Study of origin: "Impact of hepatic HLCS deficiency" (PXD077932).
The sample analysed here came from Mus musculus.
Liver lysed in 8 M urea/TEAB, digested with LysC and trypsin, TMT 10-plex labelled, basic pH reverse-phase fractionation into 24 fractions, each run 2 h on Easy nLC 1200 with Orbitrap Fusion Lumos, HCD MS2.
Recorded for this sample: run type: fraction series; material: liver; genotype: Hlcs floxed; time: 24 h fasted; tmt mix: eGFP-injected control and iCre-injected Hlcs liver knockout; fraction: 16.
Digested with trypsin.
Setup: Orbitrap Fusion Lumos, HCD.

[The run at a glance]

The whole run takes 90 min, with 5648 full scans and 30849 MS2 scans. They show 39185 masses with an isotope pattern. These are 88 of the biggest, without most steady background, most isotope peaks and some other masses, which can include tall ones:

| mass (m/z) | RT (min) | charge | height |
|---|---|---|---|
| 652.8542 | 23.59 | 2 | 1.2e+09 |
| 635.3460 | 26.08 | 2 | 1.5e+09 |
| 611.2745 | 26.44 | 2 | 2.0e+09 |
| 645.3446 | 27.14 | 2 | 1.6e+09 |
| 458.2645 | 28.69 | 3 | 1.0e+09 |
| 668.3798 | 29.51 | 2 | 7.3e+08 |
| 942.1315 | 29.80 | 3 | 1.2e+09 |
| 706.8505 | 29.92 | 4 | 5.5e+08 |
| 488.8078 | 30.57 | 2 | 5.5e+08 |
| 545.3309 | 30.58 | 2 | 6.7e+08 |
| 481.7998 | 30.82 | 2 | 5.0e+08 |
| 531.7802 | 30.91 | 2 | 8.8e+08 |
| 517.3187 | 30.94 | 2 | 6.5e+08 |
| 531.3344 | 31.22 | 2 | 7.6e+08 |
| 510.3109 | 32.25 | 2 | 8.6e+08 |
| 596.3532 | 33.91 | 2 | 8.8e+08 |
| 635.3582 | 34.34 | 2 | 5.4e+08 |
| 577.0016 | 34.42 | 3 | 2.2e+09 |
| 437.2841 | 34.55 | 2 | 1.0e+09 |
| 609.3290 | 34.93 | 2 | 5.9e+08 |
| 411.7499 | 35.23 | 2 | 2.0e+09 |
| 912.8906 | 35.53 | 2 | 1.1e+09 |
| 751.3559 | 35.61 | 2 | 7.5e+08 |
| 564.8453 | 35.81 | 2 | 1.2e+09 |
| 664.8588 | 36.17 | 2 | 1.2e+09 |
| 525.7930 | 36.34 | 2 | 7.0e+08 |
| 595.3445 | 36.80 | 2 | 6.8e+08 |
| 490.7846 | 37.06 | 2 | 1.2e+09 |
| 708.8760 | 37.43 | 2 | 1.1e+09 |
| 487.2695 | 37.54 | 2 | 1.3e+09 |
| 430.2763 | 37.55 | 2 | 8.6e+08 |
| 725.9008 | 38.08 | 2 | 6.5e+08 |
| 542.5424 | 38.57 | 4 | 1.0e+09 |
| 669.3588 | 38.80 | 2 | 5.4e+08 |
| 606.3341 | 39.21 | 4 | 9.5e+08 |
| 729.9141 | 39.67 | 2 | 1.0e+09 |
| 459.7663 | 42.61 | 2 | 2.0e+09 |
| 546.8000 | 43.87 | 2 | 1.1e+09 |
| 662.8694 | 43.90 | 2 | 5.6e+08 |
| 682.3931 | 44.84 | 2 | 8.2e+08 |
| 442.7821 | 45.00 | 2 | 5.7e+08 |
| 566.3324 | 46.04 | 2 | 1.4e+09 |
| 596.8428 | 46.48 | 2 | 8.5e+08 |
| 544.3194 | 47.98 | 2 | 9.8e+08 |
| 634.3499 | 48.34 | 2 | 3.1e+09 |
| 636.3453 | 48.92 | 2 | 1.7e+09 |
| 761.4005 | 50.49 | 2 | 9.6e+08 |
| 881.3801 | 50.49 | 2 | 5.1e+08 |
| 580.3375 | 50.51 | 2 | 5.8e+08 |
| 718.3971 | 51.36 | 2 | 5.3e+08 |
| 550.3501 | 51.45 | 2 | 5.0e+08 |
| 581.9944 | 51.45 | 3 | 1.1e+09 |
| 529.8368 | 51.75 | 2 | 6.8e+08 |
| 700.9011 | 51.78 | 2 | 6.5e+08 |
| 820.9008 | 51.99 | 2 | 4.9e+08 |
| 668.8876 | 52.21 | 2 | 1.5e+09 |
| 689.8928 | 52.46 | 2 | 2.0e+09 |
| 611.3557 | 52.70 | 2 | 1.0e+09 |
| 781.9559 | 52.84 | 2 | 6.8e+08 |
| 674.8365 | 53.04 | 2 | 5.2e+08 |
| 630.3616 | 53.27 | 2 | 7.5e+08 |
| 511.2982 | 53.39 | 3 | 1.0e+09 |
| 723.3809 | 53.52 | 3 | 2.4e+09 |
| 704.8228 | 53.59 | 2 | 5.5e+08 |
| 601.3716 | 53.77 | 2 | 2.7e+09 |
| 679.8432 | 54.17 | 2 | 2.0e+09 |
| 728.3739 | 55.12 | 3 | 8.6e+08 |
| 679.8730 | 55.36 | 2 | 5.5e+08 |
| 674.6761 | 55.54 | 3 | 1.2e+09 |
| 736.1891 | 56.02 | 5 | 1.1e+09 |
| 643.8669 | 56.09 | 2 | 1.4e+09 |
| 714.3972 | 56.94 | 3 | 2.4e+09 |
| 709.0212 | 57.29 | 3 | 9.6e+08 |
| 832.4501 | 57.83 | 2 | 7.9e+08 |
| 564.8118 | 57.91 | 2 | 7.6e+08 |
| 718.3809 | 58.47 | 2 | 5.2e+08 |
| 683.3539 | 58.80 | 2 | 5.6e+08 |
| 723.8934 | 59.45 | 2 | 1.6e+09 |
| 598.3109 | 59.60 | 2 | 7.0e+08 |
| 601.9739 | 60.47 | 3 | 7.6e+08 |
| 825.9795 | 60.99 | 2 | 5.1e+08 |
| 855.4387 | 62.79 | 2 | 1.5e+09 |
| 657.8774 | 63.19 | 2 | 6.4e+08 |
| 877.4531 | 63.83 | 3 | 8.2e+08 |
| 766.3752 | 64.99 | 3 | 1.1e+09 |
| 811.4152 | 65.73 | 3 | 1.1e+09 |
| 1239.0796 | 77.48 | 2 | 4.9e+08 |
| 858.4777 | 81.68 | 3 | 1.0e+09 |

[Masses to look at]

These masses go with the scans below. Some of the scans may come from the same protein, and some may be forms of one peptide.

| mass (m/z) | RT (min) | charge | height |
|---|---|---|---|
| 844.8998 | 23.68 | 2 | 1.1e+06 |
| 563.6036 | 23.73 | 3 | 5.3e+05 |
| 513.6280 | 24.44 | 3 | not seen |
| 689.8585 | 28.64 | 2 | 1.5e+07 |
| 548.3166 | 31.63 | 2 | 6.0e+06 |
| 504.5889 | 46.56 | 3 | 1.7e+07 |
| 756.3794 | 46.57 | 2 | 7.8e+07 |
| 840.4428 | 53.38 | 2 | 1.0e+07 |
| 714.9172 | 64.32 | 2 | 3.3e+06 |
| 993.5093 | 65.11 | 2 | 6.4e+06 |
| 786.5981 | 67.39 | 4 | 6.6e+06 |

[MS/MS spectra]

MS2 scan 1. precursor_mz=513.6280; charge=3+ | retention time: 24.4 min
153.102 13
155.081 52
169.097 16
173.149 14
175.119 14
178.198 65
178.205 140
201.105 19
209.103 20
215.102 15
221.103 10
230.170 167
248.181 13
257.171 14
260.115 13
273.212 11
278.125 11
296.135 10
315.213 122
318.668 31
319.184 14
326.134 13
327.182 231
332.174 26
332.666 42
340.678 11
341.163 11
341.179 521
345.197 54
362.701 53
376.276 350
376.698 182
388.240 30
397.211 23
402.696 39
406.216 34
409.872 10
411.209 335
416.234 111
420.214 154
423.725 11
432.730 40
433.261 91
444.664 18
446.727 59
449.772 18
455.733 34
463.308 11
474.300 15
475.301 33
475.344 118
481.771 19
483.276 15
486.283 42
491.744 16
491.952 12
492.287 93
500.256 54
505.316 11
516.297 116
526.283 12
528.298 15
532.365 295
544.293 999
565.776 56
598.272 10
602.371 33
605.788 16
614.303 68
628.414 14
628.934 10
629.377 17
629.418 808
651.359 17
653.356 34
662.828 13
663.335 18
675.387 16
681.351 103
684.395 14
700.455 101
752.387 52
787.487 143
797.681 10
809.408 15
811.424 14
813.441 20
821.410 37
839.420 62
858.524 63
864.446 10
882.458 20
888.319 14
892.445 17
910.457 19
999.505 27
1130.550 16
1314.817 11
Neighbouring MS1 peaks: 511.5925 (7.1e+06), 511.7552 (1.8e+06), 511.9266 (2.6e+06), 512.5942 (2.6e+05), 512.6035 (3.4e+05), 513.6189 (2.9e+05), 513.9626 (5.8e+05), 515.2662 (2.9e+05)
Top hit: [TMT6plex]-DAQHASAPGVK[TMT6plex] (firm, 99%)
From: RNA-binding protein 28 (Rbm28, Q8CGC6)
Peak labels: y1 376.276; y2 475.344; y3 532.365; y4 629.418; y4++ 315.213; y5 700.455; y6 787.487; y7 858.524; b1 345.197; b2 416.234; b3 544.293; b4 681.351; b4++ 341.179; b5 752.387; b5++ 376.698; b6 839.420; b6++ 420.214; b7 910.457; b7++ 455.733; b3-H2O 526.283; b4-H2O 663.335; b4-H2O++ 332.174; b4-NH3++ 332.666; b6-H2O 821.410; b6-H2O++ 411.209; b7-H2O 892.445; b7-H2O++ 446.727; a2 388.240; a3 516.297; a4 653.356; a6 811.424; a7 882.458; int PG 155.081; int AP 169.097; int HA 209.103; int HAS-H2O 278.125; int HAS 296.135; whole tag 230.170

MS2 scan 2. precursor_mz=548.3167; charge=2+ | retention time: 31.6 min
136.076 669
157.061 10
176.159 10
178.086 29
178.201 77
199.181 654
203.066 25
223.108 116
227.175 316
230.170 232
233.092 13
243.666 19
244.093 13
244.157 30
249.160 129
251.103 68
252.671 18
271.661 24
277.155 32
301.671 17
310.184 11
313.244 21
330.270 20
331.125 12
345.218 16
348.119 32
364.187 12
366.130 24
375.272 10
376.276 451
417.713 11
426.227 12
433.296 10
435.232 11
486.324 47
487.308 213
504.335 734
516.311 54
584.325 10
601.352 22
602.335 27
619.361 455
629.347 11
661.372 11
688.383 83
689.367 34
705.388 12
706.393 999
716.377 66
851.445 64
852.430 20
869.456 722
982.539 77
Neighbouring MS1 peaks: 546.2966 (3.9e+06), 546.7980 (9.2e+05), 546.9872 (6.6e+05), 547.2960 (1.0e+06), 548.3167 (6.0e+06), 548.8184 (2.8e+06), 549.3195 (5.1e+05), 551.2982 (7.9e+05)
Top hit: ILYSDQK[TMT6plex] (firm, 98%)
From: Urocanate hydratase (Uroc1, Q8VC12) (or a close relative)
Peak labels: y1 376.276; y2 504.335; y3 619.361; y4 706.393; y5 869.456; y5++ 435.232; y6 982.539; b2 227.175; y2-H2O 486.324; y2-NH3 487.308; y3-H2O 601.352; y3-NH3 602.335; y4-H2O 688.383; y4-NH3 689.367; y5-H2O 851.445; y5-NH3 852.430; y5-H2O++ 426.227; a2 199.181; int SD 203.066; int YS-CO 223.108; int YS-H2O 233.092; int DQ 244.093; int LY-CO 249.160; int YS 251.103; int LY 277.155; int SDQ 331.125; int YSD-H2O 348.119; int LYS 364.187; int YSD 366.130; imm. Y 136.076; whole tag 230.170

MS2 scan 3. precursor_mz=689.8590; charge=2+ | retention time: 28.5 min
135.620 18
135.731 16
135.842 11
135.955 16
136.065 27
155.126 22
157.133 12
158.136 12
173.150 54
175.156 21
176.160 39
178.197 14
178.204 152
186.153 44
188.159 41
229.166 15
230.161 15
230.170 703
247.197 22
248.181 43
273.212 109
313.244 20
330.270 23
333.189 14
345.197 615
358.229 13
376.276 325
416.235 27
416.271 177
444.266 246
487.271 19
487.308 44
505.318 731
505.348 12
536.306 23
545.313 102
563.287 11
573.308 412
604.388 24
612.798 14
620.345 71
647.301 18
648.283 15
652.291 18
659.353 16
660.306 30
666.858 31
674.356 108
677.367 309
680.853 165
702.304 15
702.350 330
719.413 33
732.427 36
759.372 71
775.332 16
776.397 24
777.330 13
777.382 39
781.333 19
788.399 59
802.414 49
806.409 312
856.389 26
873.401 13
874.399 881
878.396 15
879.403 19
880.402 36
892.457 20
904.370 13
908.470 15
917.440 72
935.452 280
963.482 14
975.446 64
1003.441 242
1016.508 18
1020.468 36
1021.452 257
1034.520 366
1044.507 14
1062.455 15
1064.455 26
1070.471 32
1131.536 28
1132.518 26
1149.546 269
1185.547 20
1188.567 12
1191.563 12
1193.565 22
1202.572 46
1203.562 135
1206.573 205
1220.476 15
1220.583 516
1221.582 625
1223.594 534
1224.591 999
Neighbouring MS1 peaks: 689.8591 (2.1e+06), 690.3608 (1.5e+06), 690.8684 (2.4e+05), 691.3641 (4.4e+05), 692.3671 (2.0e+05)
Top hit: [TMT6plex]-DVEEGDEK[TMT6plex] (firm, 99%)
From: Ribosome maturation protein SBDS (Sbds, P70122)
Peak labels: y1 376.276; y2 505.318; y3 620.345; y4 677.367; y5 806.409; y6 935.452; y7 1034.520; b1 345.197; b2 444.266; b3 573.308; b4 702.350; b5 759.372; b6 874.399; b7 1003.441; y2-H2O 487.308; y4-H2O 659.353; y5-H2O 788.399; y6-H2O 917.440; y7-H2O 1016.508; b6-H2O 856.389; a2 416.271; a3 545.313; a4 674.356; a7 975.446; parent-H2O++ 680.853; whole tag 230.170

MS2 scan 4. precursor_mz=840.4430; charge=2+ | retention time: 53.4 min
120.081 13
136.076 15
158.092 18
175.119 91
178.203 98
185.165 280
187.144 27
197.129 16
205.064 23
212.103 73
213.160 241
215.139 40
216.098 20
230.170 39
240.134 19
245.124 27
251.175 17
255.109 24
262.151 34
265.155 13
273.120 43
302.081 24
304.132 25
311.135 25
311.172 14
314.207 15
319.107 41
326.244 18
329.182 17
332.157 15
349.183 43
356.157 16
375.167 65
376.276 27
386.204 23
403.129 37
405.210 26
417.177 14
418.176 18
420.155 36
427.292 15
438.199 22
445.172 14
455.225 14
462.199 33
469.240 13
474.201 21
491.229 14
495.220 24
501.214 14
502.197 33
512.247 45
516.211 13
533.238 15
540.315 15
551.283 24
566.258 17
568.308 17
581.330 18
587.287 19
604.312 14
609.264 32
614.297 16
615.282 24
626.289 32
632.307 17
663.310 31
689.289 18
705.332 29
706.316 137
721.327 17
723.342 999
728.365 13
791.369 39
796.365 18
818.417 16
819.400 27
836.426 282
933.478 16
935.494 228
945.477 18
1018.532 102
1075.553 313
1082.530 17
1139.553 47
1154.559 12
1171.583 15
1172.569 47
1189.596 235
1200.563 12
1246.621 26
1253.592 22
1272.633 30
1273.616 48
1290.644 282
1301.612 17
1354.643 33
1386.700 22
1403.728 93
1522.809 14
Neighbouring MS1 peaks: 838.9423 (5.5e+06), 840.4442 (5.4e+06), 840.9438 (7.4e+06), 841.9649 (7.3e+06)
Top hit: LVITNGM[Oxidation]VIPNYSSR (firm, 99%)
From: Urocanate hydratase (Uroc1, Q8VC12)
Peak labels: y1 175.119; y2 262.151; y3 349.183; y4 512.247; y5 626.289; y6 723.342; y7 836.426; y8 935.494; y9 1082.530; y10 1139.553; y11 1253.592; y12 1354.643; b2 213.160; b3 326.244; b4 427.292; y1-NH3 158.092; y2-NH3 245.124; y3-NH3 332.157; y4-NH3 495.220; y5-NH3 609.264; y6-H2O 705.332; y6-NH3 706.316; y7-H2O 818.417; y7-NH3 819.400; y9-CH4SO 1018.532; y10-CH4SO 1075.553; y11-CH4SO 1189.596; y12-CH4SO 1290.644; y13-CH4SO 1403.728; b6-NH3 581.330; b7-NH3 728.365; a2 185.165; int IT-CO 187.144; int IT-H2O 197.129; int GM[Oxidation] 205.064; int PN 212.103; int IT 215.139; int TN 216.098; int TNG-H2O 255.109; int TNG 273.120; int GM[Oxidation]V 304.132; int ITN-H2O 311.172; int VIT 314.207; int NGM[Oxidation] 319.107; int ITN 329.182; int PNY 375.167; int ITNG 386.204; int NGM[Oxidation]V 418.176; int TNGM[Oxidation] 420.155; int PNYS 462.199; imm. Y 136.076

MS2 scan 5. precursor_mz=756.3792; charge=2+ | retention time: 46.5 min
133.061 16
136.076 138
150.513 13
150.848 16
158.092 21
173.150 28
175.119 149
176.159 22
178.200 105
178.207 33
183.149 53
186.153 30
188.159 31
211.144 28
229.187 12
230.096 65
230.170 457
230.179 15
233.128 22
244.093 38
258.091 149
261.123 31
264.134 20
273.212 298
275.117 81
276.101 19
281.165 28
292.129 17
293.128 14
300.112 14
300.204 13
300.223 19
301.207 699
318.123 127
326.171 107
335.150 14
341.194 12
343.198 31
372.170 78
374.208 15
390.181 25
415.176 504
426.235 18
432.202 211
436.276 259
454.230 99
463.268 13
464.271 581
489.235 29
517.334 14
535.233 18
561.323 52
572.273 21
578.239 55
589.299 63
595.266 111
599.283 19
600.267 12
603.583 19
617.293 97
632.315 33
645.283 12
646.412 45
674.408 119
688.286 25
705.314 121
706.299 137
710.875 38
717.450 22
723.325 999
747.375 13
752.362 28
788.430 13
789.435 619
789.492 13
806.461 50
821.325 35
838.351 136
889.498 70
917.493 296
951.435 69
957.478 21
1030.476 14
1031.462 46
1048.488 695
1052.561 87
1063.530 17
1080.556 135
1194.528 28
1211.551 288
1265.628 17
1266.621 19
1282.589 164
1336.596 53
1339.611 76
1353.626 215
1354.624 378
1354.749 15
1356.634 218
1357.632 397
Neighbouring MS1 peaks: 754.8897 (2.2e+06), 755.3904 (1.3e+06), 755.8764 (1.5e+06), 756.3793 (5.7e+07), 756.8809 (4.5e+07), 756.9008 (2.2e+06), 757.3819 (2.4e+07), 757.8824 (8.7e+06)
Top hit: [TMT6plex]-AYPIDQYPC[Carbamidomethyl]R (firm, 99%)
From: Urocanate hydratase (Uroc1, Q8VC12)
Peak labels: y1 175.119; y2 335.150; y3 432.202; y4 595.266; y5 723.325; y6 838.351; y7 951.435; y8 1048.488; y9 1211.551; b1 301.207; b2 464.271; b3 561.323; b4 674.408; b5 789.435; b6 917.493; b7 1080.556; y1-NH3 158.092; y2-NH3 318.123; y3-NH3 415.176; y4-NH3 578.239; y5-NH3 706.299; y6-NH3 821.325; y8-H2O 1030.476; y8-NH3 1031.462; y9-NH3 1194.528; b7-NH3 1063.530; a1 273.212; a2 436.276; a4 646.412; a6 889.498; a7 1052.561; parent-H2O++ 747.375; int PI-CO 183.149; int PI 211.144; int PC[Carbamidomethyl]-CO 230.096; int YP-CO 233.128; int DQ 244.093; int PC[Carbamidomethyl] 258.091; int YP 261.123; int QY-CO 264.134; int QY 292.129; int PID 326.171; int YPI 374.208; int PIDQ 454.230; int YPID 489.235; int PIDQY 617.293; imm. Y 136.076; whole tag 230.170

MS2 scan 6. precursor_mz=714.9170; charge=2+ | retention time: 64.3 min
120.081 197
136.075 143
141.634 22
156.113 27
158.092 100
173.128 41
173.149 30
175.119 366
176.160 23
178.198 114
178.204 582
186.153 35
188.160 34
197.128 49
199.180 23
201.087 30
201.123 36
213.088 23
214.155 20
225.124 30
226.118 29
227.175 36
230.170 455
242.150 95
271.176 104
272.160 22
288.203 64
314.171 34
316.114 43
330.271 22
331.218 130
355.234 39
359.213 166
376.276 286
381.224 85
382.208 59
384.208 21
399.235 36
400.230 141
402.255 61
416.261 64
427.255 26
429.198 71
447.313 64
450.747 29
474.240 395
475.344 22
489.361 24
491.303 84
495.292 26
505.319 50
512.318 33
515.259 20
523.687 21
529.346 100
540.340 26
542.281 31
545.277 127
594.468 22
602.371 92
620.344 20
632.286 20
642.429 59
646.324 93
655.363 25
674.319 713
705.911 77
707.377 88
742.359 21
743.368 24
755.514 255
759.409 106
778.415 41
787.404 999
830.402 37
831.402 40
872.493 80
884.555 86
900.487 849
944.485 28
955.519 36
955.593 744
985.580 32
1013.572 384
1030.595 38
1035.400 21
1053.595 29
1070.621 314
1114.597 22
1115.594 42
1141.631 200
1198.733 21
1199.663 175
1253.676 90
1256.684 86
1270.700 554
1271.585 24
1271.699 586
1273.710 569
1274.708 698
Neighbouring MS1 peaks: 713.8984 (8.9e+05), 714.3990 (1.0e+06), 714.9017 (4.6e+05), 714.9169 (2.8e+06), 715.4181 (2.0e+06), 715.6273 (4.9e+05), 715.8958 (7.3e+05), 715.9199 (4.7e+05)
Top hit: [TMT6plex]-EDAELLLQIR (firm, 99%)
From: SUMO-activating enzyme subunit 1 (Sae1, Q9R1T2)
Peak labels: y1 175.119; y2 288.203; y3 416.261; y4 529.346; y5 642.429; y6 755.514; y7 884.555; y8 955.593; y9 1070.621; b1 359.213; b2 474.240; b3 545.277; b4 674.319; b5 787.404; b6 900.487; b7 1013.572; b8 1141.631; y1-NH3 158.092; y2-NH3 271.176; y3-NH3 399.235; y4-NH3 512.318; y9-NH3 1053.595; a1 331.218; a4 646.324; a5 759.409; a6 872.493; a7 985.580; parent-H2O++ 705.911; int LL-CO 199.180; int AE 201.087; int LQ-CO 214.155; int LL 227.175; int LQ 242.150; int AEL 314.171; int DAE 316.114; int LLQ 355.234; int AELL 427.255; int DAEL 429.198; whole tag 230.170

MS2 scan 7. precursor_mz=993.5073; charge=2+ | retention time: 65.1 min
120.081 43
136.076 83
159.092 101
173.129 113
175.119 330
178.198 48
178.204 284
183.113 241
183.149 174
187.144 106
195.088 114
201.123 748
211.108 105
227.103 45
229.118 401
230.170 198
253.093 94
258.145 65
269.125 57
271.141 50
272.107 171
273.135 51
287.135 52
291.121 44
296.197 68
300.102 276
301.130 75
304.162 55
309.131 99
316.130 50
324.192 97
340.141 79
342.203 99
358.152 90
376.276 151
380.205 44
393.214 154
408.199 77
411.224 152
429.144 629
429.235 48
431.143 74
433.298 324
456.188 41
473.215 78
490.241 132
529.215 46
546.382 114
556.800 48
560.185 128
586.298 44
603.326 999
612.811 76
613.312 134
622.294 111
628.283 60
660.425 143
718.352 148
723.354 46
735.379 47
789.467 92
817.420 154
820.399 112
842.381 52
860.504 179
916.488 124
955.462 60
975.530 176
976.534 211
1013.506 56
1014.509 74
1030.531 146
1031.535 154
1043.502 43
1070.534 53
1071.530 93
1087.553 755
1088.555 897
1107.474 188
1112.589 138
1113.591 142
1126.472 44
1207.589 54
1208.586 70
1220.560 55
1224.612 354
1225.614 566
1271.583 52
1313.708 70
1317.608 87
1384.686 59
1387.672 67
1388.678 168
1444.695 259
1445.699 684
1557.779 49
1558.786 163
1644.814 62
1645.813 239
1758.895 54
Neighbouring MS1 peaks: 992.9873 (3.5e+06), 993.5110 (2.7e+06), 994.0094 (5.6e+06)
Top hit: EVLSLGYHGNVVDLWER (firm, 99%)
From: Urocanate hydratase (Uroc1, Q8VC12)
Peak labels: y1 175.119; y2 304.162; y3 490.241; y4 603.326; y5 718.352; y6 817.420; y7 916.488; y8 1030.531; y9 1087.553; y10 1224.612; y10++ 612.811; y11 1387.672; y12 1444.695; y13 1557.779; y14 1644.814; b2 229.118; b3 342.203; b4 429.235; b10 1070.534; y2-NH3 287.135; y3-NH3 473.215; y4-NH3 586.298; y8-NH3 1013.506; y10-NH3 1207.589; b2-H2O 211.108; b3-H2O 324.192; b4-H2O 411.224; a2 201.123; int SLG 258.145; int GNV 271.141; int HGN 309.131; int GYH 358.152; int HGNV 408.199; imm. Y 136.076; imm. W 159.092; y8 M+1 1031.535; y9 M+1 1088.555; y10-NH3 M+1 1208.586

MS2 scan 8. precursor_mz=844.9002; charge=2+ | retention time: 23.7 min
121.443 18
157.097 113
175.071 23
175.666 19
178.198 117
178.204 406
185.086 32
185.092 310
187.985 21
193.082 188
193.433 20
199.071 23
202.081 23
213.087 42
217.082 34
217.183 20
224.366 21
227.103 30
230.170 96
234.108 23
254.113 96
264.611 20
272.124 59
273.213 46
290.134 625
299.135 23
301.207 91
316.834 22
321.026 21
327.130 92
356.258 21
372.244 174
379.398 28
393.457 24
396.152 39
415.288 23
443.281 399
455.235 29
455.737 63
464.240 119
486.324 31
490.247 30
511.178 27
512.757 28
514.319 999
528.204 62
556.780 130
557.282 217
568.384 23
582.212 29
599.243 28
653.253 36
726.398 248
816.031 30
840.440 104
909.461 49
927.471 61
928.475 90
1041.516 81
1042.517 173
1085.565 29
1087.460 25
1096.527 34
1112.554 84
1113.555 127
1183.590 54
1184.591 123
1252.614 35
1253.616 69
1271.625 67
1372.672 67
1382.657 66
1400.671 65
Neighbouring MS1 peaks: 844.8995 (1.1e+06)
Top hit: [TMT6plex]-AAAAPDNSNAASEPSS (firm, 99%)
From: Selenide, water dikinase 2 (Sephs2, P97364)
Peak labels: y2 193.082; y3 290.134; b1 301.207; b2 372.244; b3 443.281; b4 514.319; b6 726.398; b7 840.440; b8 927.471; b9 1041.516; b10 1112.554; b11 1183.590; y2-H2O 175.071; y3-H2O 272.124; b8-H2O 909.461; b12-H2O 1252.614; a1 273.213; a3 415.288; a4 486.324; int PS-CO 157.097; int PS 185.092; int SE-H2O 199.071; int NS 202.081; int PD 213.087; int SE 217.082; int EP 227.103; int PDN 327.130; int PDNSN 528.204; int PDNSNA 599.243; whole tag 230.170

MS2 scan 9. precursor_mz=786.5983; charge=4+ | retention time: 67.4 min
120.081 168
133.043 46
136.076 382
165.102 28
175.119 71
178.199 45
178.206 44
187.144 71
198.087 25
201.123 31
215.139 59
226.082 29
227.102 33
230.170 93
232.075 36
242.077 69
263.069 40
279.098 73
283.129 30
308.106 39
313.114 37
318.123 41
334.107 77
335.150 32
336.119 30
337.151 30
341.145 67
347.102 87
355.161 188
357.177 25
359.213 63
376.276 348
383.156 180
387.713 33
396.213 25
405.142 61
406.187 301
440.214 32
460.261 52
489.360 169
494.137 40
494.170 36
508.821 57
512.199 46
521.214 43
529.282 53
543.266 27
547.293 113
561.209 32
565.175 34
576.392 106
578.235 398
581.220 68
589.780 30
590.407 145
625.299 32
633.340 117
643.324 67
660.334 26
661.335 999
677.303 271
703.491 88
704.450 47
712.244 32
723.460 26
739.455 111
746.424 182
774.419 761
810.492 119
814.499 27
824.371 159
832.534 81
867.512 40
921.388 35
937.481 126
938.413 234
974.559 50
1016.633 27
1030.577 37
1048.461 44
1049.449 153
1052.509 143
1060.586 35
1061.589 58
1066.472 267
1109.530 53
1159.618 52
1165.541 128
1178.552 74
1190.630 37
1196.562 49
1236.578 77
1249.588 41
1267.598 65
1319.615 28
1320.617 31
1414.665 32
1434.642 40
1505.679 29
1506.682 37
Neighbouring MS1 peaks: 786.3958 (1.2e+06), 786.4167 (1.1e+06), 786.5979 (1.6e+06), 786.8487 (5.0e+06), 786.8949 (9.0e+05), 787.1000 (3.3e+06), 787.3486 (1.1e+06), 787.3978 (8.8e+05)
Top hit: [TMT6plex]-ETSNIYDGSAFC[Carbamidomethyl]ADM[Oxidation]AVQNFVGDAC[Carbamidomethyl]R (firm, 99%)
From: Urocanate hydratase (Uroc1, Q8VC12)
Peak labels: y1 175.119; y2 335.150; y3 406.187; y4 521.214; y5 578.235; y6 677.303; y7 824.371; y8 938.413; y9 1066.472; y10 1165.541; y11 1236.578; b1 359.213; b2 460.261; b3 547.293; b4 661.335; b5 774.419; b6 937.481; b7 1052.509; b8 1109.530; b9 1196.562; b10 1267.598; b11 1414.665; y2-NH3 318.123; y5-NH3 561.209; y8-NH3 921.388; y9-H2O 1048.461; y9-NH3 1049.449; y12-CH4SO 1319.615; y13-CH4SO 1434.642; y14-CH4SO 1505.679; b3-H2O 529.282; b4-H2O 643.324; b9-H2O 1178.552; b10-H2O 1249.588; a4 633.340; a5 746.424; int C[Carbamidomethyl]A 232.075; int DM[Oxidation] 263.069; int YD 279.098; int FC[Carbamidomethyl] 308.106; int ADM[Oxidation] 334.107; int YDG 336.119; int C[Carbamidomethyl]AD 347.102; int ADM[Oxidation]A 405.142; int C[Carbamidomethyl]ADM[Oxidation] 494.137; int FC[Carbamidomethyl]AD 494.170; imm. F 120.081; imm. C(cam) 133.043; imm. Y 136.076; whole tag 230.170; y12-CH4SO M+1 1320.617; y14-CH4SO M+1 1506.682

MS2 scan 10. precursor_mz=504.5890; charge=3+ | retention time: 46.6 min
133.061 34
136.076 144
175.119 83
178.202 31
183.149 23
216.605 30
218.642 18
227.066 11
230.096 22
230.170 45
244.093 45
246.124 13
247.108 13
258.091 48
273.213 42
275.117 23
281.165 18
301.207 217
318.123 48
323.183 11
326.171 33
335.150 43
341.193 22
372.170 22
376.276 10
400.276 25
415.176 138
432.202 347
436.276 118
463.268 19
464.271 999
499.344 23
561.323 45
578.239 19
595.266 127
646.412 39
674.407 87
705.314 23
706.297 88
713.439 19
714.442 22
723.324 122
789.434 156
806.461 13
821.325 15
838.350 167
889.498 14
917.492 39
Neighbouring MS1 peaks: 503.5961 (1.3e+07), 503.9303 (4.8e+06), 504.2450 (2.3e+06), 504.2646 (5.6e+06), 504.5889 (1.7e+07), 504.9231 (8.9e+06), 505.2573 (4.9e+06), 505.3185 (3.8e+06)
The same neutral mass as scan 5, in a different charge state and at about the same time. Recurring here: scan 5's b5, b6, y1, y2, y3, y4, y5 and y6.
Top hit: [TMT6plex]-AYPIDQYPC[Carbamidomethyl]R (firm, 99%)
From: Urocanate hydratase (Uroc1, Q8VC12)
Peak labels: y1 175.119; y2 335.150; y3 432.202; y3++ 216.605; y4 595.266; y5 723.324; y6 838.350; b1 301.207; b2 464.271; b3 561.323; b4 674.407; b5 789.434; b6 917.492; y2-NH3 318.123; y3-NH3 415.176; y4-NH3 578.239; y5-NH3 706.297; y6-NH3 821.325; a1 273.213; a2 436.276; a4 646.412; a6 889.498; int PC[Carbamidomethyl]-CO 230.096; int DQ 244.093; int PC[Carbamidomethyl] 258.091; int PID 326.171; imm. Y 136.076; whole tag 230.170

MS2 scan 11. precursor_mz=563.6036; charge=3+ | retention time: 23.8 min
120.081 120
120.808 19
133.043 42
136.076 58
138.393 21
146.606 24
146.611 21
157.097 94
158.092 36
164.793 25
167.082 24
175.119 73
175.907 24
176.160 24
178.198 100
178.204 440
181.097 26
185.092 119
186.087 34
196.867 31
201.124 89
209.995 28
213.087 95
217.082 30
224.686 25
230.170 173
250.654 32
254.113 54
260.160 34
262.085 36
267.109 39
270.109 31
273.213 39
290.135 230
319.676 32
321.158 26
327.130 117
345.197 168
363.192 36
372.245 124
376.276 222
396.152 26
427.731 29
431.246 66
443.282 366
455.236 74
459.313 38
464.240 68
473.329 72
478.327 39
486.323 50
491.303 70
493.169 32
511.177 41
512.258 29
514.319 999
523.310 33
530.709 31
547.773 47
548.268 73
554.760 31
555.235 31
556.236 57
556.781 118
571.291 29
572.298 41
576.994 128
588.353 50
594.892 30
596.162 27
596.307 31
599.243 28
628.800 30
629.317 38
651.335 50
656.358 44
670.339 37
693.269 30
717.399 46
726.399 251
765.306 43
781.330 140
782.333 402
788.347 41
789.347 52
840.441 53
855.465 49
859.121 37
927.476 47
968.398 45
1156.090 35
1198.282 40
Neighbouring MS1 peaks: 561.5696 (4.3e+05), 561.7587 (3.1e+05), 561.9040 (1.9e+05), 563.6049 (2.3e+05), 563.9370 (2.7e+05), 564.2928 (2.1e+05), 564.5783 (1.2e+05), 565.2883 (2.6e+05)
The same neutral mass as scan 8, in a different charge state and at about the same time. Shared peaks include scan 8's b2, b3, b4, b6, b7, b8 and y3.
Top hit: [TMT6plex]-AAAAPDNSNAASEPSS (good, 85%); else anything else (speculative, 15%)
From: Selenide, water dikinase 2 (Sephs2, P97364)
Peak labels: y3 290.135; b2 372.245; b3 443.282; b4 514.319; b6 726.399; b7 840.441; b8 927.476; a1 273.213; a4 486.323; int PDN 327.130; int PDNSNA 599.243; whole tag 230.170

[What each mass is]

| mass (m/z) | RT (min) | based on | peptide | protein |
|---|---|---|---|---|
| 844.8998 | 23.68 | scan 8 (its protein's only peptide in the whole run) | [TMT6plex]-AAAAPDNSNAASEPSS | Sephs2 (rests on one peptide) |
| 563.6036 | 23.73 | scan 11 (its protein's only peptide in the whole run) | [TMT6plex]-AAAAPDNSNAASEPSS | Sephs2 (rests on one peptide) |
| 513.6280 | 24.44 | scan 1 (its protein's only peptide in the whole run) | [TMT6plex]-DAQHASAPGVK[TMT6plex] | Rbm28 (rests on one peptide) |
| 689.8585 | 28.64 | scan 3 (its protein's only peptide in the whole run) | [TMT6plex]-DVEEGDEK[TMT6plex] | Sbds (rests on one peptide) |
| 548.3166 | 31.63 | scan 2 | ILYSDQK[TMT6plex] | Uroc1 (or a close relative) |
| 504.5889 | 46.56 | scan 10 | [TMT6plex]-AYPIDQYPC[Carbamidomethyl]R | Uroc1 |
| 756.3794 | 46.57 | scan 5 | [TMT6plex]-AYPIDQYPC[Carbamidomethyl]R | Uroc1 |
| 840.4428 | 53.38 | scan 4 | LVITNGM[Oxidation]VIPNYSSR | Uroc1 |
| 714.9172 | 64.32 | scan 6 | [TMT6plex]-EDAELLLQIR | Sae1 |
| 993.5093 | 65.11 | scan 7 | EVLSLGYHGNVVDLWER | Uroc1 |
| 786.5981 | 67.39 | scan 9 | [TMT6plex]-ETSNIYDGSAFC[Carbamidomethyl]ADM[Oxidation]AVQNFVGDAC[Carbamidomethyl]R | Uroc1 |

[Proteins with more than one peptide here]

- Scans 2, 4, 5, 7, 9 and 10: 5 peptides of Urocanate hydratase (Uroc1, Q8VC12). These scans cover residues 87-96, 174-188, 308-324, 511-517 and 557-582 of its 676 residues. 1 of the peptides could also come from a close relative.